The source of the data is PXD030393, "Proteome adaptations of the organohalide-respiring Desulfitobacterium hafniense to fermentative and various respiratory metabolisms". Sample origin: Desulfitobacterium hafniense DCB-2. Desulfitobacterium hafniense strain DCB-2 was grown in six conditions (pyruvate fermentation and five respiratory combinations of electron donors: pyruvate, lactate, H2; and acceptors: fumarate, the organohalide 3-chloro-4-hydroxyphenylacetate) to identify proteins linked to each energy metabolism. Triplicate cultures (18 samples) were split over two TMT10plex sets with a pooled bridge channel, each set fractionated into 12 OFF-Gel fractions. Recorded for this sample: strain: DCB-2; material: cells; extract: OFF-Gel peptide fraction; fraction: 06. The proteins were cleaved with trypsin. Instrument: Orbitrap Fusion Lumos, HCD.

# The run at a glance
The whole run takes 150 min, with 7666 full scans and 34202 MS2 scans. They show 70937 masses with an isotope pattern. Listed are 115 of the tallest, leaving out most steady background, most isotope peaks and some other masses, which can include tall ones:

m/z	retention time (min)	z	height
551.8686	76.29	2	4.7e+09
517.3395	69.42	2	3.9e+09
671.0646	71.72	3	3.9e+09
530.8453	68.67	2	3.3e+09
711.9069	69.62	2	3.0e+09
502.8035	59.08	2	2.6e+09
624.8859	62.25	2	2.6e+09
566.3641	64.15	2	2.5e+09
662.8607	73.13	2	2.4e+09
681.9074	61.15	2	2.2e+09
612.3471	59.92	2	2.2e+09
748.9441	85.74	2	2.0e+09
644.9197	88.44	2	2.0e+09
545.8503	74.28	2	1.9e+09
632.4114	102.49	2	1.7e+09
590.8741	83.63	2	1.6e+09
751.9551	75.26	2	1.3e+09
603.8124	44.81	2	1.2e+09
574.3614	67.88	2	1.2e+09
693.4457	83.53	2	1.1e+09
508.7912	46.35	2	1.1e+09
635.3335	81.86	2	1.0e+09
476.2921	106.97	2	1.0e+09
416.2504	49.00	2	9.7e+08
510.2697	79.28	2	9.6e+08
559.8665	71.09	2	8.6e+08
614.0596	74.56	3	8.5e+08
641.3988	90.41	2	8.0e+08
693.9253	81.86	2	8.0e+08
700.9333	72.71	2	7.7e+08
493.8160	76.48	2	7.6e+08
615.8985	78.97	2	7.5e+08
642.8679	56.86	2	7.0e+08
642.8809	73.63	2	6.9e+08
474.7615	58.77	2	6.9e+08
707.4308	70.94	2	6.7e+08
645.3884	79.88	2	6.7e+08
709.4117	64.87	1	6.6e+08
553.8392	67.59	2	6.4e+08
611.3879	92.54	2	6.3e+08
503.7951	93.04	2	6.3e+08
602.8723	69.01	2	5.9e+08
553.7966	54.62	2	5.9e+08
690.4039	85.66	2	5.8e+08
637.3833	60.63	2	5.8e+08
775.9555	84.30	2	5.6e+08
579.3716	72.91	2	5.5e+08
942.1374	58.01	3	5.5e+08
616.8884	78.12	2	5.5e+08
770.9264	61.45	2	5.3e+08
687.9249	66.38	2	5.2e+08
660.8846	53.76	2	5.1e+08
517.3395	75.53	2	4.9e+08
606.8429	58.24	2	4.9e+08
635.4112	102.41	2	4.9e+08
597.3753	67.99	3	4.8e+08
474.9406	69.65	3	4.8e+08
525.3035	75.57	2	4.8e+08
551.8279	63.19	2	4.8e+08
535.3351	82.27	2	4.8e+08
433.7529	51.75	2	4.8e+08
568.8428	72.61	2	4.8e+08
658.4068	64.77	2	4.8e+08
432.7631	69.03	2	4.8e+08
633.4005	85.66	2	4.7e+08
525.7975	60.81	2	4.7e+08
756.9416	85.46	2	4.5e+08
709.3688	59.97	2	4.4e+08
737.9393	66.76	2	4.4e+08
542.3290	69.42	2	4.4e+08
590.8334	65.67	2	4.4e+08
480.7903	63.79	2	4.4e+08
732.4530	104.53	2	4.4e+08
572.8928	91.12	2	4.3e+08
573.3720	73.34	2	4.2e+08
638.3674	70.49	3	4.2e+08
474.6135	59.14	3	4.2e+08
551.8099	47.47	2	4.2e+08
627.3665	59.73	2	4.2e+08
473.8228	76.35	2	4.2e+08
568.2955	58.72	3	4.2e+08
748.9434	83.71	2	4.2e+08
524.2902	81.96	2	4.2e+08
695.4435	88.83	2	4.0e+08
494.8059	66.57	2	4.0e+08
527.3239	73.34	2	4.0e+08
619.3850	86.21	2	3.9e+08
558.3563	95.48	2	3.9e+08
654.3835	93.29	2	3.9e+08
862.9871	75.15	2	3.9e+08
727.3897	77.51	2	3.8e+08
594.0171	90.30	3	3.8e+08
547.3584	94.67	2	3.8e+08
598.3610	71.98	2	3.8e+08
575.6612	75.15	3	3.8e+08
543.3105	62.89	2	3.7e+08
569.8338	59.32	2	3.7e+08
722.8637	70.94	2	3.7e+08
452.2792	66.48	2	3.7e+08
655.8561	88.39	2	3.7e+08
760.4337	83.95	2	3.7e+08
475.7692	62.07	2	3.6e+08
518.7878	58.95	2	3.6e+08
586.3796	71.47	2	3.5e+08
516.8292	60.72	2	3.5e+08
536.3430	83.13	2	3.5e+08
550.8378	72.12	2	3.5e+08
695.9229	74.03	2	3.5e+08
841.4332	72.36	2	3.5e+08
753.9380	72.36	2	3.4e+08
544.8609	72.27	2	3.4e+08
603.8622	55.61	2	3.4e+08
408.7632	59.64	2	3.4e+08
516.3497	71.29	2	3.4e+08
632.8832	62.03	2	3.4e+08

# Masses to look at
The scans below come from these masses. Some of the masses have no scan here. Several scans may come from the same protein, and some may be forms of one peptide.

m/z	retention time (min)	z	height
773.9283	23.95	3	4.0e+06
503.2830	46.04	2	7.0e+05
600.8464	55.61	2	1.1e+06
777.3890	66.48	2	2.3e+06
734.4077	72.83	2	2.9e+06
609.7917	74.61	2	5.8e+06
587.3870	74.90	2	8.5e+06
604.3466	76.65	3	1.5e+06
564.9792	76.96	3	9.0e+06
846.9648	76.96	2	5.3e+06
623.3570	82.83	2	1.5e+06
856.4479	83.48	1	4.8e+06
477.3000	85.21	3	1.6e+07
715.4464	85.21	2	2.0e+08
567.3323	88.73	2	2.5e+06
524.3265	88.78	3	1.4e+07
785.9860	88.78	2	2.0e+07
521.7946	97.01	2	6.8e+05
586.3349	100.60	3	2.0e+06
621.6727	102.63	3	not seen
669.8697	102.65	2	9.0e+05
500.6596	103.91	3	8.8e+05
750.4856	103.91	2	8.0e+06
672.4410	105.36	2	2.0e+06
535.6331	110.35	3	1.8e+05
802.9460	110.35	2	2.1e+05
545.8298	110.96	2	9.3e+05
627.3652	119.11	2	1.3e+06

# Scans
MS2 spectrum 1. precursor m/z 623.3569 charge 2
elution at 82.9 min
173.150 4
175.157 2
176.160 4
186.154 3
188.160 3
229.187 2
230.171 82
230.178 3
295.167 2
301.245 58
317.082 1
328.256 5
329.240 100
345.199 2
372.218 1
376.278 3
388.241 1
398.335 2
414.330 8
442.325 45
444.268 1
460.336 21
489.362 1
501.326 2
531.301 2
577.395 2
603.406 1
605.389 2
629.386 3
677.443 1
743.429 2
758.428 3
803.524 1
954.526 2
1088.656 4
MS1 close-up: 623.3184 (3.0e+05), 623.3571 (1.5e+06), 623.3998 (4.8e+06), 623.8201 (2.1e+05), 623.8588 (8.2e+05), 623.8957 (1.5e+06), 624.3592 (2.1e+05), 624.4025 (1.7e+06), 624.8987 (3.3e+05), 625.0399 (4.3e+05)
Marked peaks:
230.171 tag ion
629.386 b4+
501.326 b3+
743.429 b5+
954.526 b8-H2O+
388.241 b2+
Peptide candidates:
  (tmt)-SALQNAASIAA, probability 65%

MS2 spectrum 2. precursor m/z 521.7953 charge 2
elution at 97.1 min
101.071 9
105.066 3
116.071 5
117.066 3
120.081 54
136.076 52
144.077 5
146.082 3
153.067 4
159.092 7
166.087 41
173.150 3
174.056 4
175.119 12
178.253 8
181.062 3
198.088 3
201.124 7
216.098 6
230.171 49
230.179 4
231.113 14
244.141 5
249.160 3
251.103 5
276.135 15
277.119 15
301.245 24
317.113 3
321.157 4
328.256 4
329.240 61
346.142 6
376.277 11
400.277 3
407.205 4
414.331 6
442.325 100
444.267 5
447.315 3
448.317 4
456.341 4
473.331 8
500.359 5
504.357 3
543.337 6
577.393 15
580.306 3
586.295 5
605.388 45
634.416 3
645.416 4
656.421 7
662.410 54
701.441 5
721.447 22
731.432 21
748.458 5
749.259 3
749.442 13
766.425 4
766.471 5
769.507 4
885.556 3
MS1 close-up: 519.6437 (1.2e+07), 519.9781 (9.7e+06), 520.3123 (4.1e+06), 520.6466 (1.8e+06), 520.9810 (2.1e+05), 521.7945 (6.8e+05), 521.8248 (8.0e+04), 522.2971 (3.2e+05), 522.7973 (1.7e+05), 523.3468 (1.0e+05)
Marked peaks:
442.325 b2+
329.240 b1+
662.410 b4+
120.081 immonium F
136.076 immonium Y
230.171 tag ion
605.388 b3+
166.087 y1+
301.245 a1+
721.447 a5+
731.432 b5-H2O+
577.393 a3+
277.119 y2-NH3+
276.135 y2-H2O+
749.442 b5+
101.071 immonium Q
414.331 a2+
216.098 SQ internal
198.088 SQ-H2O internal
634.416 a4+
Peptide candidates:
  (tmt)-VLYGSQF, probability 98%

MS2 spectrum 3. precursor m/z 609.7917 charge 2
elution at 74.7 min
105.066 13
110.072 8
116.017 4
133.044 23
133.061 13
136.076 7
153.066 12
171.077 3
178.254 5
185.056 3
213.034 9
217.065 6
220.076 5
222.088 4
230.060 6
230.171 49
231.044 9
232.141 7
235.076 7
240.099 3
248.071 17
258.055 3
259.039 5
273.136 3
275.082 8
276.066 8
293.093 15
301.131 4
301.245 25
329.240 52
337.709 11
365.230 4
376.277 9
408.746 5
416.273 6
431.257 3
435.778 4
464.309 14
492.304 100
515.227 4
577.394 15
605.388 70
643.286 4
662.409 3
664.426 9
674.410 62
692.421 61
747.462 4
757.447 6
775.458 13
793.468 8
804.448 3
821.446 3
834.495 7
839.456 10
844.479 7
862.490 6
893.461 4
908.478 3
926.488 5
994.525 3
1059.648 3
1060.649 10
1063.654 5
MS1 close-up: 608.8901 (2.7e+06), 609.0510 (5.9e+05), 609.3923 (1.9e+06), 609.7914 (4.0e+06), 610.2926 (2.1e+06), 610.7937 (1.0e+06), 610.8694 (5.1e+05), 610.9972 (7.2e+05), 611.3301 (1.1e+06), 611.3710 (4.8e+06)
Marked peaks:
492.304 b2+
605.388 b3+
674.410 b4-H2O+
692.421 b4+
329.240 b1+
230.171 tag ion
301.245 a1+
133.044 immonium C(cam)
248.071 SC(cam) internal
293.093 y2+
577.394 a3+
464.309 a2+
133.061 y1+
775.458 b5-CH4SO+
839.456 b5+
664.426 a4+
275.082 y2-H2O+
276.066 y2-NH3+
136.076 immonium Y
235.076 SM(ox) internal
862.490 b6-CH4SO+
217.065 SM(ox)-H2O internal
230.060 SC(cam)-H2O internal
220.076 SC(cam)-CO internal
926.488 b6+
908.478 b6-H2O+
821.446 b5-H2O+
Peptide candidates:
  (tmt)-VYLSM(ox)SC(cam)N, probability 99%

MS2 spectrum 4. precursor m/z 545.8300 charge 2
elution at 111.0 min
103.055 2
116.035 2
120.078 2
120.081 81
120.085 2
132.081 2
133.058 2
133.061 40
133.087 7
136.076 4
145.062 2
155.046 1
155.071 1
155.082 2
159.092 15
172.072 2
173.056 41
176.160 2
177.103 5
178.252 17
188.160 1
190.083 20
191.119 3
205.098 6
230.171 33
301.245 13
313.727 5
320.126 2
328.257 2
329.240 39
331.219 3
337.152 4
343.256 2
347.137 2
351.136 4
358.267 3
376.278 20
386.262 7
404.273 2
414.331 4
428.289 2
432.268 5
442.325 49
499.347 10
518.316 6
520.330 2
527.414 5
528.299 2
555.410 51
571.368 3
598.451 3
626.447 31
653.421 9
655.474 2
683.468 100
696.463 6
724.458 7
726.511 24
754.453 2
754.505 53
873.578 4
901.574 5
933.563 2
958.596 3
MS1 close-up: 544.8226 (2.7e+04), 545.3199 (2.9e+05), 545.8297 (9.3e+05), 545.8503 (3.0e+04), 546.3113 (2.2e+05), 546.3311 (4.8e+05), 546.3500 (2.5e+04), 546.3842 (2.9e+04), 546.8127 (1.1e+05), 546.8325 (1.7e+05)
Marked peaks:
683.468 b5+
120.081 immonium F
754.505 b6+
555.410 b3+
442.325 b2+
173.056 y2-NH3+
133.061 y1+
329.240 b1+
230.171 tag ion
626.447 b4+
726.511 a6+
190.083 y2+
301.245 a1+
205.098 FG internal
901.574 b7+
527.414 a3+
177.103 FG-CO internal
873.578 a7+
414.331 a2+
337.152 y3+
598.451 a4+
958.596 b8+
172.072 y2-H2O+
320.126 y3-NH3+
116.035 y1-NH3+
655.474 a5+
Peptide candidates:
  (tmt)-VLLAGAFGN, probability 99%

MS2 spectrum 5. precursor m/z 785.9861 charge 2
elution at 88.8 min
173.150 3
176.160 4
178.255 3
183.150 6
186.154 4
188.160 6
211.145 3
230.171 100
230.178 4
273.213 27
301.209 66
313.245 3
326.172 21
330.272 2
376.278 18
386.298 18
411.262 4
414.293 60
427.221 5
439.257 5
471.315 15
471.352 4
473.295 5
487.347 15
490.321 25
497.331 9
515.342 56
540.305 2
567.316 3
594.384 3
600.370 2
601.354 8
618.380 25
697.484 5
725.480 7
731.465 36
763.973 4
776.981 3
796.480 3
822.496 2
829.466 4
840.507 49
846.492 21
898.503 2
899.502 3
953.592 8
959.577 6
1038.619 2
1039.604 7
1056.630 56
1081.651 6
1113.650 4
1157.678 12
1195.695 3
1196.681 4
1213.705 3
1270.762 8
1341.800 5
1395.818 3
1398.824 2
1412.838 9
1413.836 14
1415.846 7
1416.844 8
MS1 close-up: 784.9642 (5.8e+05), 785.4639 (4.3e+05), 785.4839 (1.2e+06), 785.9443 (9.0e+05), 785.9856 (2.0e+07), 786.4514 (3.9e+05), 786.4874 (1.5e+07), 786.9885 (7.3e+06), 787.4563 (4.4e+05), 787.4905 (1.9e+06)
Marked peaks:
230.171 tag ion
301.209 b1+
414.293 b2+
1056.630 y7+
515.342 b3+
840.507 b6+
731.465 y4+
273.213 a1+
618.380 y3+
490.321 y2+
326.172 PID internal
846.492 y5+
386.298 a2+
376.278 y1+
487.347 a3+
1157.678 y8+
497.331 b3-H2O+
953.592 b7+
601.354 y3-NH3+
1270.762 y9+
725.480 b5+
1039.604 y7-NH3+
183.150 PI-CO internal
1081.651 b8+
959.577 y6+
427.221 TPID internal
439.257 PIDI internal
697.484 a5+
473.295 y2-NH3+
829.466 y5-NH3+
211.145 PI internal
567.316 PIDIQ internal
594.384 b4-H2O+
776.981 precursor-H2O++
1195.695 b9+
1038.619 y7-H2O+
600.370 y3-H2O+
822.496 b6-H2O+
Peptide candidates:
  (tmt)-ALTPIDIQNK(tmt), probability 99%

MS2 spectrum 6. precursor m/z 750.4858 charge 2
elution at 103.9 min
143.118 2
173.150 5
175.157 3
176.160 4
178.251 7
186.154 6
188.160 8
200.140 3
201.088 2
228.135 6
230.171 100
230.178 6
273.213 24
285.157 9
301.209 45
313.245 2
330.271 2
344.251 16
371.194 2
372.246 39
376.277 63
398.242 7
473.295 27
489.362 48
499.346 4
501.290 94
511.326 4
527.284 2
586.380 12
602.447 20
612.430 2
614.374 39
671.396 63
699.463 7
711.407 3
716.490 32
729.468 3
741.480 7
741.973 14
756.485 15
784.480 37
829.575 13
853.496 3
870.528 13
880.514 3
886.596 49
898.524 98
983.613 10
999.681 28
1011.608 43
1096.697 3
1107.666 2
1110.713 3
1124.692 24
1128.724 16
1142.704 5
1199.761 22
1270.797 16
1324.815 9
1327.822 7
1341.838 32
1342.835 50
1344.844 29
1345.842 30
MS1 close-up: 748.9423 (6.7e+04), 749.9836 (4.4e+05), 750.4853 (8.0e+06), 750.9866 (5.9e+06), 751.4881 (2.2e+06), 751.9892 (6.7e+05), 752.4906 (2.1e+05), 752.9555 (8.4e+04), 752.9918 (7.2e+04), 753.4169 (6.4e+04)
Marked peaks:
230.171 tag ion
898.524 b7+
501.290 b3+
671.396 b5+
376.277 y1+
886.596 y6+
489.362 y2+
301.209 b1+
1011.608 b8+
372.246 b2+
614.374 b4+
784.480 b6+
716.490 y4+
999.681 y7+
473.295 a3+
273.213 a1+
1124.692 b9+
1199.761 y9+
602.447 y3+
344.251 a2+
1128.724 y8+
756.485 a6+
741.973 precursor-NH3++
870.528 a7+
829.575 y5+
586.380 a4+
983.613 a8+
285.157 GLN internal
398.242 LGLN internal
741.480 precursor-H2O++
699.463 y4-NH3+
228.135 LN internal
1096.697 a9+
880.514 b7-H2O+
200.140 LN-CO internal
1110.713 y8-H2O+
201.088 AE internal
371.194 AELG internal
1107.666 b9-NH3+
Peptide candidates:
  (tmt)-AAELGLNILK(tmt), probability 99%

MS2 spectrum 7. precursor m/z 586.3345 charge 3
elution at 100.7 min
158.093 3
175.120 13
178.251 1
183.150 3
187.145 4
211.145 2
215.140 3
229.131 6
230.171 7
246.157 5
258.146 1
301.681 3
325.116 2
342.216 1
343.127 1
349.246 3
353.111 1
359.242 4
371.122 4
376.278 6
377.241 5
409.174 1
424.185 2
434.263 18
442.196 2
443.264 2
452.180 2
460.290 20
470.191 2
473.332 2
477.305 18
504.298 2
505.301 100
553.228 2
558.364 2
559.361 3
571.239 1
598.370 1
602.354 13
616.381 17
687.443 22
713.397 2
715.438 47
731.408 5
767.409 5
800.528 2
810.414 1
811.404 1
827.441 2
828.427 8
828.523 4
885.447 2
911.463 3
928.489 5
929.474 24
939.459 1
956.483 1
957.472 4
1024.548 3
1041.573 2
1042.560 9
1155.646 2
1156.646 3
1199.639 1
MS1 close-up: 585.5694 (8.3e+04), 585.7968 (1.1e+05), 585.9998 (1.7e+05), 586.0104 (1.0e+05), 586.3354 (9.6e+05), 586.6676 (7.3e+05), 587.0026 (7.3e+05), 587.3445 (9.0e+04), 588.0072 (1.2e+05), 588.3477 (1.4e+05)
Marked peaks:
505.301 b3+
715.438 b5+
929.474 y9+
687.443 a5+
460.290 y4+
434.263 b2+
477.305 a3+
616.381 y6+
175.120 y1+
602.354 b4+
1042.560 y10+
828.427 y8+
230.171 tag ion
229.131 y2-NH3+
246.157 y2+
377.241 b1+
731.408 y7+
359.242 y3+
828.523 b6+
371.122 TN(-nh3)DG internal
187.145 IT-CO internal
559.361 y5+
911.463 y9-H2O+
183.150 PL-CO internal
1024.548 y10-H2O+
349.246 a1+
158.093 y1-NH3+
1156.646 y11+ isotope
215.140 IT internal
1155.646 y11+
713.397 y7-H2O+
800.528 a6+
443.264 y4-NH3+
211.145 PL internal
598.370 y6-H2O+
342.216 y3-NH3+
258.146 GVT internal
810.414 y8-H2O+
811.404 y8-NH3+
Peptide candidates:
  (tmt)-FGAPLITN(-nh3)DGVTIAR, probability 75%

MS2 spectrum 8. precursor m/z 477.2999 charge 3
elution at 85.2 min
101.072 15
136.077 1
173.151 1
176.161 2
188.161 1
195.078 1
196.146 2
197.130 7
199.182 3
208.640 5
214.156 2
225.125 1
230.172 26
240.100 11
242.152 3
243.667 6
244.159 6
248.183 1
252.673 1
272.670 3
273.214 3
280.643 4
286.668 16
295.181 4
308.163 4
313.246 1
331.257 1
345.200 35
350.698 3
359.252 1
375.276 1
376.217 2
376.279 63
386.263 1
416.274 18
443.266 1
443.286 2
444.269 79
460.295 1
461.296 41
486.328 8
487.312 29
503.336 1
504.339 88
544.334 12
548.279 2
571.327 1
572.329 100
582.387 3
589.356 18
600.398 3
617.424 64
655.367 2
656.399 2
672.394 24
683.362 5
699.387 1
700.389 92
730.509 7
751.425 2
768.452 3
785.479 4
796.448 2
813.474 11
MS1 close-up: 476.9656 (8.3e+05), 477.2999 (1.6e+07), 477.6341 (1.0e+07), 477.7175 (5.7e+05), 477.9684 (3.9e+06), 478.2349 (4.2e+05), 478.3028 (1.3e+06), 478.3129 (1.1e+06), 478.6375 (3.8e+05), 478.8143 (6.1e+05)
Marked peaks:
572.329 b3+
700.389 b4+
504.339 y2+
444.269 b2+
617.424 y3+
376.279 y1+
345.200 b1+
487.312 y2-NH3+
230.172 tag ion
672.394 a4+
416.274 a2+
101.072 immonium Q
544.334 a3+
813.474 b5+
486.328 y2-H2O+
730.509 y4+
244.159 y2-NH3++
683.362 b4-NH3+
785.479 a5+
242.152 QI internal
600.398 y3-NH3+
214.156 QI-CO internal
796.448 b5-NH3+
252.673 y2++
359.252 y1-NH3+
Peptide candidates:
  (tmt)-DVQQILQK(tmt), probability 99%

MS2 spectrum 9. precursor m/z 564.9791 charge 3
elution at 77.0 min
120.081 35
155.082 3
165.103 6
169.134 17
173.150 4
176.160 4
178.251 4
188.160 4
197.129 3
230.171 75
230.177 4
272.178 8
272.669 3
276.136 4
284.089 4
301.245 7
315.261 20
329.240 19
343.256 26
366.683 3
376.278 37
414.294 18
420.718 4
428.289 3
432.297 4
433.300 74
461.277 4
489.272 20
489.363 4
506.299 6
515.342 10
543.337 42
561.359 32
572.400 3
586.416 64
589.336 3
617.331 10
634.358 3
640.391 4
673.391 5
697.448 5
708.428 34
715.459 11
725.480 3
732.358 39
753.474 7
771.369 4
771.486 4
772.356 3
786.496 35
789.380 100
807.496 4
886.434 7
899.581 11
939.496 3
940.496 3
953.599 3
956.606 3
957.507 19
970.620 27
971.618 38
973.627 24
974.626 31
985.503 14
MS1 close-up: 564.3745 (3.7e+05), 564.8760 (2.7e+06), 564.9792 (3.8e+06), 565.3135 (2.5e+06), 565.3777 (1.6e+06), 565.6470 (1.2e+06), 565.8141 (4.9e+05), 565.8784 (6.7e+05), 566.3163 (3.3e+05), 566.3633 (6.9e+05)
Marked peaks:
789.380 b5+
230.171 tag ion
433.300 y2+
732.358 b4+
376.278 y1+
120.081 immonium F
708.428 y4+
561.359 y3+
489.272 b2+
957.507 a7+
329.240 b1+
169.134 PV-CO internal
985.503 b7+
617.331 b3+
886.434 b6+
301.245 a1+
276.136 FQ internal
807.496 y5+
461.277 a2+
771.369 b5-H2O+
589.336 a3+
272.669 y3-NH3++
772.356 b5-NH3+
197.129 PV internal
155.082 GP internal
Peptide candidates:
  (tmt)-VC(cam)QDGPVFQGK(tmt), probability 99%

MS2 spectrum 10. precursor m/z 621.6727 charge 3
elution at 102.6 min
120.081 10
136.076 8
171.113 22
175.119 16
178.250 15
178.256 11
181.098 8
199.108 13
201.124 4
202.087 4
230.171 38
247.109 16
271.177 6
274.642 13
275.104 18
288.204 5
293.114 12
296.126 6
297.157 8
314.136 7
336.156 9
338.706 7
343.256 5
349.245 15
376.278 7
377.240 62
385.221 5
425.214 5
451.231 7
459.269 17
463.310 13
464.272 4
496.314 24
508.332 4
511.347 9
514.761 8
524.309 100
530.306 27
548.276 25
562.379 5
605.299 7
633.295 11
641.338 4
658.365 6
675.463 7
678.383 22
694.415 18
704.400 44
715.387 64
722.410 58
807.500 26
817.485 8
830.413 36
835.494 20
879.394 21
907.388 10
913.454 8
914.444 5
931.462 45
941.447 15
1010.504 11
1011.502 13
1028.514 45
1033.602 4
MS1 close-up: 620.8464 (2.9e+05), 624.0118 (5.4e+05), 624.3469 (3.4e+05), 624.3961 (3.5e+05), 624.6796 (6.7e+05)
Marked peaks:
524.309 b2+
715.387 y7+
377.240 b1+
722.410 b4+
931.462 y9+
1028.514 y10+
704.400 b4-H2O+
230.171 tag ion
830.413 y8+
530.306 y5+
807.500 a5+
496.314 a2+
171.113 PT-CO internal
835.494 b5+
694.415 a4+
459.269 y4+
175.119 y1+
349.245 a1+
1011.502 y10-H2O+ isotope
199.108 PT internal
1010.504 y10-H2O+
120.081 immonium F
181.098 PT-H2O internal
913.454 y9-H2O+
514.761 y10++
817.485 b5-H2O+
314.136 PTD internal
658.365 y6+
296.126 PTD-H2O internal
271.177 y2-NH3+
288.204 y2+
385.221 y3-NH3+
641.338 y6-NH3+
1033.602 b7+
Peptide candidates:
  (tmt)-FFPTLPTDGQAGNIR, probability 99%

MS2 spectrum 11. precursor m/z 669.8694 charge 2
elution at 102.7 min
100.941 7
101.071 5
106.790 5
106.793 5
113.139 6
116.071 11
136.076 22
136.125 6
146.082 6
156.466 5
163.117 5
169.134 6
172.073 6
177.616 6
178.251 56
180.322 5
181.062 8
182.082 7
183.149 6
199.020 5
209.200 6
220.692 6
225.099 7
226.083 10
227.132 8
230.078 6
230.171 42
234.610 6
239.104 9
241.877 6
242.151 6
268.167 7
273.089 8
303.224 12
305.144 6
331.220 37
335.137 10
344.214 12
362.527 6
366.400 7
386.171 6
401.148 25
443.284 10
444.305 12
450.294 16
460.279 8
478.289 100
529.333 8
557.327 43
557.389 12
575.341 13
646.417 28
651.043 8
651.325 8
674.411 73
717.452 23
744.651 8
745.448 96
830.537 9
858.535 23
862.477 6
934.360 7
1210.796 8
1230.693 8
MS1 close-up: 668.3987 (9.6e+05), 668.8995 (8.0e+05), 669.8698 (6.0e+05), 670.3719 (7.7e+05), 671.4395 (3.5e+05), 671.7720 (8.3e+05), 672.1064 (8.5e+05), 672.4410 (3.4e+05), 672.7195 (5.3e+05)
Marked peaks:
478.289 b2+
745.448 b5+
674.411 b4+
557.327 b3-H2O+
230.171 tag ion
331.220 b1+
646.417 a4+
717.452 a5+
858.535 b6+
136.076 immonium Y
450.294 a2+
575.341 b3+
303.224 a1+
335.137 y3-H2O+
239.104 y2+
830.537 a6+
460.279 b2-H2O+
182.082 y1+
268.167 PVA internal
172.073 NG internal
242.151 LQ internal
101.071 immonium Q
Peptide candidates:
  (tmt)-TFPVALQNGY, probability 99%

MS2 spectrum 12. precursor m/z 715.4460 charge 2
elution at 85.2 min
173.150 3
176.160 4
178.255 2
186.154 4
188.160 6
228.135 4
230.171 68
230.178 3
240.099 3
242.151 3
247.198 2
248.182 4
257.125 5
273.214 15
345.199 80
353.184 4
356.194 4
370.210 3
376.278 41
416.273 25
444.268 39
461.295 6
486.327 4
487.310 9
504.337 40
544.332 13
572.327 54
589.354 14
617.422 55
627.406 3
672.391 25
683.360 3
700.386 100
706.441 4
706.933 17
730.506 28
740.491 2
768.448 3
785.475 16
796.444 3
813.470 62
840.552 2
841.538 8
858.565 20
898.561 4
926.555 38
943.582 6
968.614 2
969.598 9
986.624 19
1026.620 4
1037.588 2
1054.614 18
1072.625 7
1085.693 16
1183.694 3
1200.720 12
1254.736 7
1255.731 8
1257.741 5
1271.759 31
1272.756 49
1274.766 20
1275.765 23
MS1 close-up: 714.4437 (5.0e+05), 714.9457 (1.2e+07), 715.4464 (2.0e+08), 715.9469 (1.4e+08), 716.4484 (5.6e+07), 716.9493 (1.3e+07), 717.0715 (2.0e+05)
Same neutral mass as scan 8, at another charge and at about the same time. The peaks in common include that scan's b2+, b3+, b4+, b5+, y1+, y2+, y3+ and y4+.
Marked peaks:
700.386 b4+
345.199 b1+
230.171 tag ion
813.470 b5+
617.422 y3+
572.327 b3+
376.278 y1+
504.337 y2+
444.268 b2+
926.555 b6+
730.506 y4+
416.273 a2+
672.391 a4+
858.565 y5+
986.624 y6+
1054.614 b7+
706.933 precursor-NH3++
785.475 a5+
1085.693 y7+
544.332 a3+
969.598 y6-NH3+
487.310 y2-NH3+
841.538 y5-NH3+
257.125 QQ internal
356.194 VQQ internal
228.135 VQ internal
706.441 precursor-H2O++
1026.620 a7+
486.327 y2-H2O+
898.561 a6+
796.444 b5-NH3+
242.151 QI internal
370.210 QQI internal
683.360 b4-NH3+
1037.588 b7-NH3+
Peptide candidates:
  (tmt)-DVQQILQK(tmt), probability 99%

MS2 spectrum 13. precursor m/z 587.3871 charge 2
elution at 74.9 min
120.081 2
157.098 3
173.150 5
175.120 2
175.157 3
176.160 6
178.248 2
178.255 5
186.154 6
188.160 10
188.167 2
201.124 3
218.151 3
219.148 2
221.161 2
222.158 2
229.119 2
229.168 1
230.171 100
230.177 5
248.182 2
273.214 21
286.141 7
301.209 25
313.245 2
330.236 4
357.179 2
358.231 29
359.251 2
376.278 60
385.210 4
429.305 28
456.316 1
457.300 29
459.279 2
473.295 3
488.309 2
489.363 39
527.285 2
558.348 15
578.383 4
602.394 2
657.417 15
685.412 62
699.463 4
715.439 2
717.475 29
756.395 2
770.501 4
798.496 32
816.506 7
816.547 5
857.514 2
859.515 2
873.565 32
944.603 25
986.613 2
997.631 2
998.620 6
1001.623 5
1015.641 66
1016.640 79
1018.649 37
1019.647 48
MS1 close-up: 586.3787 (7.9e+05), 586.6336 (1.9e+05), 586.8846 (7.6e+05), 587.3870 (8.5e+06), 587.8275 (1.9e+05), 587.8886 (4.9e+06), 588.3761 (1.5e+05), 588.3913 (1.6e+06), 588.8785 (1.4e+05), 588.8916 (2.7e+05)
Marked peaks:
230.171 tag ion
685.412 b5+
376.278 y1+
489.363 y2+
873.565 y6+
798.496 b6+
457.300 b3+
717.475 y4+
358.231 b2+
429.305 a3+
301.209 b1+
273.214 a1+
657.417 a5+
286.141 GVE internal
816.547 y5+
770.501 a6+
330.236 a2+
385.210 GVEV internal
578.383 precursor-H2O++
699.463 y4-H2O+
157.098 GV internal
201.124 VE-CO internal
229.119 VE internal
359.251 y1-NH3+
Peptide candidates:
  (tmt)-AGVEVIK(tmt), probability 90%

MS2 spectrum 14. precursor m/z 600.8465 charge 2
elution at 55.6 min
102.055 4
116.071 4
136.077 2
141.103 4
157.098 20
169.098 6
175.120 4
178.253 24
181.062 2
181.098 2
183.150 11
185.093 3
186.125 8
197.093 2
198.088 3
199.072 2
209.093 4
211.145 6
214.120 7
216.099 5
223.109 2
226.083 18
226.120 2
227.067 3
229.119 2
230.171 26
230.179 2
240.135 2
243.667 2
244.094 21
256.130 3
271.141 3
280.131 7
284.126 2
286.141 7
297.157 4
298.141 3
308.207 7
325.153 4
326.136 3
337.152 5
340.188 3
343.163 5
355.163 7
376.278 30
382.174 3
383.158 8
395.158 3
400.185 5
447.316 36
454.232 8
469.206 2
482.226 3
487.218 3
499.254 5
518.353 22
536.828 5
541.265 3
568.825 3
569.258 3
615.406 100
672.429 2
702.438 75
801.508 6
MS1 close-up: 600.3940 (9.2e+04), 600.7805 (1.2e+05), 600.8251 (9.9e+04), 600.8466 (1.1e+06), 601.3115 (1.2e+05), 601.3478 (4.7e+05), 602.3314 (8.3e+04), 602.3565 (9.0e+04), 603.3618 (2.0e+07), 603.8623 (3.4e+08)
Marked peaks:
615.406 y4+
702.438 y5+
447.316 y2+
376.278 y1+
230.171 tag ion
518.353 y3+
244.094 EN internal
157.098 b2+
226.083 EN-H2O internal
383.158 b4-NH3+
186.125 NV-CO internal
214.120 NV internal
286.141 b3+
801.508 y6+
169.098 PA internal
400.185 b4+
216.099 EN-CO internal
343.163 VEN internal
499.254 b5+
325.153 VEN-H2O internal
141.103 PA-CO internal
102.055 immonium E
256.130 SPA internal
569.258 b6-NH3+
482.226 b5-NH3+
382.174 b4-H2O+
185.093 SP internal
240.135 PAA internal
229.119 VE internal
Peptide candidates:
  GVENVSPAAK(tmt), probability 99%

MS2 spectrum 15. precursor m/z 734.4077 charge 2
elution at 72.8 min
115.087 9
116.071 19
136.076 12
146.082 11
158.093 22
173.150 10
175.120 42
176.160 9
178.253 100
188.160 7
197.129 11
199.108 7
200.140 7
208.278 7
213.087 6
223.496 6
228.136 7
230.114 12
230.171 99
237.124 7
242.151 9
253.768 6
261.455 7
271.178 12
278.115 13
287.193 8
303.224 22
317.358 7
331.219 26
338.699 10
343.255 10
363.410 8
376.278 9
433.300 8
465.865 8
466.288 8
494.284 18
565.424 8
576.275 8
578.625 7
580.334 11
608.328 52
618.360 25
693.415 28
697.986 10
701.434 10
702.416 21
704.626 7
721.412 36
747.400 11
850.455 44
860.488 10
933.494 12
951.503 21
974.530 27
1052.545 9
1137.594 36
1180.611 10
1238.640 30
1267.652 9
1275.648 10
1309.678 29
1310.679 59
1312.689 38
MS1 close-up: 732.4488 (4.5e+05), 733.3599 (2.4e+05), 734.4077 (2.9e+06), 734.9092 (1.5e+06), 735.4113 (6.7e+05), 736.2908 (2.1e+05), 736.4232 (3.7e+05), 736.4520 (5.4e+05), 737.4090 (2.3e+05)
Marked peaks:
230.171 tag ion
608.328 b3+
850.455 b5+
175.120 y1+
1137.594 y9+
721.412 b4+
693.415 a4+
974.530 y8+
331.219 b1+
618.360 y5+
158.093 y1-NH3+
303.224 a1+
951.503 b6+
494.284 b2+
933.494 b6-H2O+
136.076 immonium Y
271.178 y2-NH3+
747.400 y6+
580.334 a3+
1180.611 b8+
860.488 y7+
1052.545 b7+
466.288 a2+
Peptide candidates:
  (tmt)-TYNLETTQIR, probability 99%

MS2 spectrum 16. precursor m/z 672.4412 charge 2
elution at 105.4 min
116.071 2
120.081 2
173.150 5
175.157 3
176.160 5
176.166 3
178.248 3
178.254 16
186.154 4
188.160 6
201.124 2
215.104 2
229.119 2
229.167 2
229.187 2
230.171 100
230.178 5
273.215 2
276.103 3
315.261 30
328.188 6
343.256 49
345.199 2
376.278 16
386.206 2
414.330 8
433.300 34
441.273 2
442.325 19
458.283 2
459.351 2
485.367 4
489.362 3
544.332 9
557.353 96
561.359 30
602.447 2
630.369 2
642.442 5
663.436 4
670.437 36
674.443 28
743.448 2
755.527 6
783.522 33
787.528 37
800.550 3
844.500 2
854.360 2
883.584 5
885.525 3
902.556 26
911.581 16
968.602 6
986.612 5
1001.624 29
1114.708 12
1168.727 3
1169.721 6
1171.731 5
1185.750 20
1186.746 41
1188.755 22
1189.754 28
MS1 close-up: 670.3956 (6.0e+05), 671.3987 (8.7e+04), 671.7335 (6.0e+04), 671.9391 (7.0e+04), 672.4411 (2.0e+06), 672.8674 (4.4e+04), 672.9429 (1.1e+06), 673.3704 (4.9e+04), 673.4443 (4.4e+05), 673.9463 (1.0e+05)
Marked peaks:
230.171 tag ion
557.353 b3+
343.256 b1+
787.528 y5+
670.437 b4+
433.300 y2+
783.522 b5+
561.359 y3+
315.261 a1+
1001.624 y7+
674.443 y4+
902.556 y6+
442.325 b2+
376.278 y1+
911.581 b6+
544.332 y3-NH3+
414.330 a2+
968.602 b7+
328.188 VDL internal
755.527 a5+
883.584 a6+
642.442 a4+
663.436 precursor-H2O++
885.525 y6-NH3+
201.124 DL-CO internal
229.119 DL internal
441.273 VDLL internal
215.104 VD internal
Peptide candidates:
  (tmt)-LVDLLQGK(tmt), probability 99%

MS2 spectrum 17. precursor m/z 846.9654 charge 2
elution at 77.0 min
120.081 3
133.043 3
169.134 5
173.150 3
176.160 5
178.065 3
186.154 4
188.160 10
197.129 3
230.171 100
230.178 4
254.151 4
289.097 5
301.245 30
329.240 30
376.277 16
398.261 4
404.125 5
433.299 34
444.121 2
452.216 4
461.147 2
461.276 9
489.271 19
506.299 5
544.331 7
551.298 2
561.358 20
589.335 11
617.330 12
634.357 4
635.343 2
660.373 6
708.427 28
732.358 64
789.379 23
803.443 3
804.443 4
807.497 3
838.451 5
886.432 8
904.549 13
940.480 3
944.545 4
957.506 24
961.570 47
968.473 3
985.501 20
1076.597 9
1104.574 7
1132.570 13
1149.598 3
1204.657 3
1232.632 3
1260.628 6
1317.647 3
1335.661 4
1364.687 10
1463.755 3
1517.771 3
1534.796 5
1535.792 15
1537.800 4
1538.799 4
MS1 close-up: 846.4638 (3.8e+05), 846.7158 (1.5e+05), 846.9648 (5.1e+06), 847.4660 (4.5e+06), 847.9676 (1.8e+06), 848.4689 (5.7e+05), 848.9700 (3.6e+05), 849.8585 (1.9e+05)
The same neutral mass as scan 9, in a different charge state and at about the same time. Shared peaks include scan 9's b5+, b6+, b7+, y1+, y2+, y3+, y4+ and y5+.
Marked peaks:
230.171 tag ion
732.358 b4+
961.570 y7+
433.299 y2+
301.245 a1+
329.240 b1+
708.427 y4+
957.506 a7+
789.379 b5+
561.358 y3+
985.501 b7+
489.271 b2+
376.277 y1+
1132.570 b8+
904.549 y6+
617.330 b3+
589.335 a3+
1364.687 y10+
1076.597 y8+
461.276 a2+
886.432 b6+
1104.574 a8+
544.331 y3-NH3+
1260.628 b9+
169.134 PV-CO internal
404.125 C(cam)QD internal
838.451 precursor-NH3++
289.097 C(cam)Q internal
944.545 y7-NH3+
254.151 GPV internal
1204.657 y9+
120.081 immonium F
197.129 PV internal
133.043 immonium C(cam)
807.497 y5+
1232.632 a9+
1317.647 b10+
968.473 b7-NH3+
461.147 C(cam)QDG internal
Peptide candidates:
  (tmt)-VC(cam)QDGPVFQGK(tmt), probability 99%

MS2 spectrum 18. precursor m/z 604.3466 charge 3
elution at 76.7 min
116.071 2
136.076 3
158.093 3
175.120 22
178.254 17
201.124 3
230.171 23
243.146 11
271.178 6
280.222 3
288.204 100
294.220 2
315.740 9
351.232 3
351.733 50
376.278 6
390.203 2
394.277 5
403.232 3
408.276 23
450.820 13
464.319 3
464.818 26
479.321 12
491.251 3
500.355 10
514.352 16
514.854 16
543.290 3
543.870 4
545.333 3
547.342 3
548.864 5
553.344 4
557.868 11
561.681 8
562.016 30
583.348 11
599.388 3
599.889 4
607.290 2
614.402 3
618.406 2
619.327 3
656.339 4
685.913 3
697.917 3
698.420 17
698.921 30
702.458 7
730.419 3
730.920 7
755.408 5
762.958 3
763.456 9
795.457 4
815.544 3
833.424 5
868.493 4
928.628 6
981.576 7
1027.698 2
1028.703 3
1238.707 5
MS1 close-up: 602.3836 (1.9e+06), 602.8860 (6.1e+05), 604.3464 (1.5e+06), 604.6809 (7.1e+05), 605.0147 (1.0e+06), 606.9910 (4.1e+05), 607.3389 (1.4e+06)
Marked peaks:
288.204 y2+
351.733 b2++
464.818 b4++
408.276 b3++
230.171 tag ion
175.120 y1+
514.854 b5++ isotope
514.352 b5++
557.868 b6++
702.458 b2+
928.628 b4+
271.178 y2-NH3+
548.864 b6-H2O++
158.093 y1-NH3+
815.544 b3+
403.232 y3+
1028.703 b5+ isotope
1027.698 b5+
294.220 b1++
Peptide candidates:
  (tmt)-K(tmt)DILVSM(ox)M(ox)DIR, probability 99%

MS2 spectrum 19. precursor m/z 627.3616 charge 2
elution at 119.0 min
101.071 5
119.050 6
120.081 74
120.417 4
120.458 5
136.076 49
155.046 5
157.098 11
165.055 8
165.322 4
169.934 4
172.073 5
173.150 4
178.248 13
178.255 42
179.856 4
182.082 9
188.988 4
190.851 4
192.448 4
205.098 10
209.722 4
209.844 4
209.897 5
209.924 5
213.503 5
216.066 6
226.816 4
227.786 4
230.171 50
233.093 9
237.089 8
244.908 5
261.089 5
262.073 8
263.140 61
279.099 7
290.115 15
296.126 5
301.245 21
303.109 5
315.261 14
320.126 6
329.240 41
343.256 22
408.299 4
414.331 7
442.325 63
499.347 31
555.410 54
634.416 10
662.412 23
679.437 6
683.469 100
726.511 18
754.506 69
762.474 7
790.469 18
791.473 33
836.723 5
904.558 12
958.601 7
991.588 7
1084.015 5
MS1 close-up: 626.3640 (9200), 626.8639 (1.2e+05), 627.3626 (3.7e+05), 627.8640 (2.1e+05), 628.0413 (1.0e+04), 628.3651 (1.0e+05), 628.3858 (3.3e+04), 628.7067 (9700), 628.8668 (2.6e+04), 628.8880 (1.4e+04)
Compared with scan 4, the neutral mass is about 163.06 Da heavier. Shared peaks include scan 4's b1+, b2+, b3+, b5+, b6+ and b8+. Moved by the same mass: that scan's y1+ to 296.126 (y2+ here).
Marked peaks:
683.469 b5+
120.081 immonium F
754.506 b6+
442.325 b2+
555.410 b3+
230.171 tag ion
136.076 immonium Y
329.240 b1+
301.245 a1+
726.511 a6+
205.098 FG internal
182.082 y1+
279.099 y2-NH3+
958.601 b8+
414.331 a2+
296.126 y2+
172.073 GN internal
Peptide candidates:
  (tmt)-VLLAGAFGNY, probability 99%

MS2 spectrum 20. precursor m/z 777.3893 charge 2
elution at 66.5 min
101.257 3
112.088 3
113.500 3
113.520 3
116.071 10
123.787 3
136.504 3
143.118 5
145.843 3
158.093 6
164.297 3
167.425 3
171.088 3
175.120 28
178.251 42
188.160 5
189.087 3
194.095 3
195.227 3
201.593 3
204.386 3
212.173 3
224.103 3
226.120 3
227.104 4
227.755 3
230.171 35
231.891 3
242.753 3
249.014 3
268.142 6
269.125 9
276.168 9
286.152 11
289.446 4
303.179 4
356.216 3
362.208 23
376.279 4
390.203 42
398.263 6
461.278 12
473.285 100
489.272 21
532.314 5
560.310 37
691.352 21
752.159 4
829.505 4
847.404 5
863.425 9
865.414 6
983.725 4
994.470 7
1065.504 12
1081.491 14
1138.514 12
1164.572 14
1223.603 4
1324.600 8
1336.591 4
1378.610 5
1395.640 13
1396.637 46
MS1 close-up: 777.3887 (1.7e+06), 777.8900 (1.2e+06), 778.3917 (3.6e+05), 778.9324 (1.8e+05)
Marked peaks:
473.285 y4+
390.203 b1+
560.310 b3+
230.171 tag ion
175.120 y1+
362.208 a1+
691.352 b4+
489.272 b2+
1081.491 b8+
1164.572 y11+
461.278 a2+
1065.504 y10+
1138.514 b9+
286.152 y2-NH3+
863.425 y8+
994.470 y9+
865.414 b6+
158.093 y1-NH3+
847.404 b6-H2O+
532.314 a3+
303.179 y2+
112.088 immonium R-NH3
189.087 ST internal
Peptide candidates:
  (tmt)-C(cam)VAMSSTDGLQR, probability 99%

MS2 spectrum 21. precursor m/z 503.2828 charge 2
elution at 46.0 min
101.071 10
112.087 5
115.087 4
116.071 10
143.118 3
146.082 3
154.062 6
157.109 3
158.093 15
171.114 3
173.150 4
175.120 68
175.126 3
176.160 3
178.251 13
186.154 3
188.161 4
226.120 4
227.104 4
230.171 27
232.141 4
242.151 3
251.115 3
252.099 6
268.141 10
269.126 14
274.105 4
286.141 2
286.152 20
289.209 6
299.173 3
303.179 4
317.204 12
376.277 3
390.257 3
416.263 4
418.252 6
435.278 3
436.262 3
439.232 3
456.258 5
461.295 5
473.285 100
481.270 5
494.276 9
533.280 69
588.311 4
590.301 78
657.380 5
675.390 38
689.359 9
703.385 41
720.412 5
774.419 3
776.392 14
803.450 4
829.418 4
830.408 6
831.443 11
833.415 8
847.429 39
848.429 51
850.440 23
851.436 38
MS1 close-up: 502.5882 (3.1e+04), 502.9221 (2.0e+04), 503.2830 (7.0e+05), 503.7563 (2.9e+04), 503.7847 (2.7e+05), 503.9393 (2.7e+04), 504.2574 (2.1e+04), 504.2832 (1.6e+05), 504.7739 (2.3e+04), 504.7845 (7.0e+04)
Relative to scan 20, the neutral mass is about 548.21 Da lighter. The peaks in common include that scan's y1+, y2+ and y4+. Shifted by that mass: that scan's b6+ to 317.204 (b1+ here), b8+ to 533.280 (b3+ here), b9+ to 590.301 (b4+ here).
Marked peaks:
473.285 y4+
590.301 b4+
533.280 b3+
175.120 y1+
703.385 b5+
675.390 a5+
230.171 tag ion
286.152 y2-NH3+
158.093 y1-NH3+
317.204 b1+
831.443 b6+
101.071 immonium Q
689.359 y6+
494.276 precursor-H2O++
418.252 b2+
289.209 a1+
456.258 y4-NH3+
112.087 immonium R-NH3
588.311 y5+
803.450 a6+
416.263 y3+
274.105 TDG internal
303.179 y2+
157.109 y1-H2O+
171.114 GL internal
242.151 LQ internal
299.173 GLQ internal
390.257 a2+
143.118 GL-CO internal
286.141 DGL internal
Peptide candidates:
  (tmt)-STDGLQR, probability 99%

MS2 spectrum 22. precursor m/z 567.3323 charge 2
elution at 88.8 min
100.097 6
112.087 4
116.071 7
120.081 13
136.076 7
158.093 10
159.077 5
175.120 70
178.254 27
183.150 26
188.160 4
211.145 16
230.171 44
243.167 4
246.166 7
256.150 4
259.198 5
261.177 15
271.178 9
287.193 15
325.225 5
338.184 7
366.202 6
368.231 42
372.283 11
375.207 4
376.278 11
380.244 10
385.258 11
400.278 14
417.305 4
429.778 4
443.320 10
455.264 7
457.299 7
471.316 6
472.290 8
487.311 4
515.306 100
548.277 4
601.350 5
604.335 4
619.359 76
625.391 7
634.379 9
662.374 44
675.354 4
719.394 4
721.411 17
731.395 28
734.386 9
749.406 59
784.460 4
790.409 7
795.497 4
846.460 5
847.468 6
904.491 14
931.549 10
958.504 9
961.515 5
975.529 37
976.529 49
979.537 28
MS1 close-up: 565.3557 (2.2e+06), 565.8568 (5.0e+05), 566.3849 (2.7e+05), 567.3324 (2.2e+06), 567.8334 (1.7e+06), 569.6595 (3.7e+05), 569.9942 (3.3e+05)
Marked peaks:
515.306 b3+
619.359 y5+
175.120 y1+
749.406 b5+
230.171 tag ion
662.374 b4+
368.231 y3-NH3+
731.395 b5-H2O+
183.150 PI-CO internal
721.411 a5+
211.145 PI internal
287.193 b1+
400.278 b2+
120.081 immonium F
372.283 a2+
385.258 y3+
158.093 y1-NH3+
734.386 y6+
634.379 a4+
271.178 y2-NH3+
472.290 y4+
455.264 y4-NH3+
847.468 y7+
601.350 y5-H2O+
259.198 a1+
846.460 b6+
112.087 immonium R-NH3
487.311 a3+
Peptide candidates:
  (tmt)-GLDFSPIR, probability 99%

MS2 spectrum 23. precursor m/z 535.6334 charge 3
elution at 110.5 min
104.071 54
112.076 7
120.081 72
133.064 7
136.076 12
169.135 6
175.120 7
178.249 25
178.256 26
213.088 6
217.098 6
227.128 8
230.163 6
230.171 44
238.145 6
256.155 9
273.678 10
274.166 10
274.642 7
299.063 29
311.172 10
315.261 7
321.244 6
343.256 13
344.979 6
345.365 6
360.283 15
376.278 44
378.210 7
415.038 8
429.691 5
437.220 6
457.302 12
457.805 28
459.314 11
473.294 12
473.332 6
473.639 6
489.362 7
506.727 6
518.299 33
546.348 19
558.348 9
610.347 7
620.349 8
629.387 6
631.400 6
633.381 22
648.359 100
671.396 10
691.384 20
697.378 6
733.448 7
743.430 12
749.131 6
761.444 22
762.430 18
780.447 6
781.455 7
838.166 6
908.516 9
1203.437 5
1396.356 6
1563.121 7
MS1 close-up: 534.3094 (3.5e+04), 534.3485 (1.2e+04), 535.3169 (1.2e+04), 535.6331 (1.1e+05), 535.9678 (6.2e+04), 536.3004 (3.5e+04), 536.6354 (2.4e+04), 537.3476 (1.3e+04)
Marked peaks:
648.359 b3+
120.081 immonium F
230.171 tag ion
376.278 y1+
633.381 y4-CH4SO+
761.444 b4+
546.348 y3-CH4SO+
343.256 b1+
743.430 b4-H2O+
459.314 y2-CH4SO+
908.516 b5+
315.261 a1+
610.347 y3+
733.448 a4+
697.378 y4+
780.447 y5-CH4SO+
Peptide candidates:
  (tmt)-IW(kyn)DIFSSM(ox)K(tmt), probability 90%

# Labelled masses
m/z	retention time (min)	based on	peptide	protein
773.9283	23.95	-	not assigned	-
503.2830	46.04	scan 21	(tmt)-STDGLQR	atpD
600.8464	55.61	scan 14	GVENVSPAAK(tmt)	2-hydroxyglutaryl-CoA dehydratase D-component (B8FSD9)
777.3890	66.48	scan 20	(tmt)-C(cam)VAMSSTDGLQR	atpD
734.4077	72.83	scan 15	(tmt)-TYNLETTQIR	2-hydroxyglutaryl-CoA dehydratase D-component (B8FSD9)
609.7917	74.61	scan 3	(tmt)-VYLSM(ox)SC(cam)N	4Fe-4S ferredoxin iron-sulfur binding domain protein (B8G2M8)
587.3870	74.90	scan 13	(tmt)-AGVEVIK(tmt)	ftsY
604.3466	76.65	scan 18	(tmt)-K(tmt)DILVSM(ox)M(ox)DIR	Metal dependent phosphohydrolase (B8G020)
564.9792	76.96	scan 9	(tmt)-VC(cam)QDGPVFQGK(tmt)	Oxidoreductase FAD/NAD(P)-binding domain protein (B8FT09)
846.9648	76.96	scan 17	(tmt)-VC(cam)QDGPVFQGK(tmt)	Oxidoreductase FAD/NAD(P)-binding domain protein (B8FT09)
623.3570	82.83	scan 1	(tmt)-SALQNAASIAA (uncertain)	groEL, if the peptide is right
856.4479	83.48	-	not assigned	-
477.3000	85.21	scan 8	(tmt)-DVQQILQK(tmt)	atpD
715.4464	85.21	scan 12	(tmt)-DVQQILQK(tmt)	atpD
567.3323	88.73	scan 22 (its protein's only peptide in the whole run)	(tmt)-GLDFSPIR	Hemolysin A (B8FQ44) (rests on one peptide)
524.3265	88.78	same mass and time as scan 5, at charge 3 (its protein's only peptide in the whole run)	(tmt)-ALTPIDIQNK(tmt)	DivIVA family protein (B8FT37) (rests on one peptide)
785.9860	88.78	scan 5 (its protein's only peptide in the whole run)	(tmt)-ALTPIDIQNK(tmt)	DivIVA family protein (B8FT37) (rests on one peptide)
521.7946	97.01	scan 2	(tmt)-VLYGSQF	2-hydroxyglutaryl-CoA dehydratase D-component (B8FSD9)
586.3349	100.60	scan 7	(tmt)-FGAPLITN(-nh3)DGVTIAR (uncertain)	groEL, if the peptide is right
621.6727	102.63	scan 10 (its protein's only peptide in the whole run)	(tmt)-FFPTLPTDGQAGNIR	Sigma54 specific transcriptional regulator, Fis family (B8FUV2) (rests on one peptide)
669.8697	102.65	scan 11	(tmt)-TFPVALQNGY	ResB family protein (B8G2M6)
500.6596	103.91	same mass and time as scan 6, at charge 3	(tmt)-AAELGLNILK(tmt)	Ferredoxin (B8G2H8)
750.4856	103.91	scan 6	(tmt)-AAELGLNILK(tmt)	Ferredoxin (B8G2H8)
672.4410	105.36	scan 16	(tmt)-LVDLLQGK(tmt)	Ferredoxin (B8G2H8)
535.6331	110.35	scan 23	(tmt)-IW(kyn)DIFSSM(ox)K(tmt)	ResB family protein (B8G2M6)
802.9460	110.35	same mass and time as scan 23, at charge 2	(tmt)-IW(kyn)DIFSSM(ox)K(tmt)	ResB family protein (B8G2M6)
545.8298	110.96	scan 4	(tmt)-VLLAGAFGN	Ferredoxin (B8G2H8)
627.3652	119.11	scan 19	(tmt)-VLLAGAFGNY	Ferredoxin (B8G2H8)

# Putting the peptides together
- Scans 2, 14 and 15: 3 peptides of 2-hydroxyglutaryl-CoA dehydratase D-component (Dhaf_3912, B8FSD9). These scans cover residues 201-207, 232-241 and 338-347 of its 384 residues.
- Scans 4, 6, 16 and 19: 4 peptides of Ferredoxin (Dhaf_3310, B8G2H8). These scans cover residues 203-210, 311-320 and 525-534 of its 608 residues.
- Scans 8, 12, 20 and 21: 3 peptides of ATP synthase subunit beta (atpD, B8FZ34). These scans cover residues 56-67 and 363-370 of its 465 residues.
- Scans 11 and 23: 2 peptides of ResB family protein (Dhaf_3358, B8G2M6). These scans cover residues 12-20 and 282-291 of its 434 residues.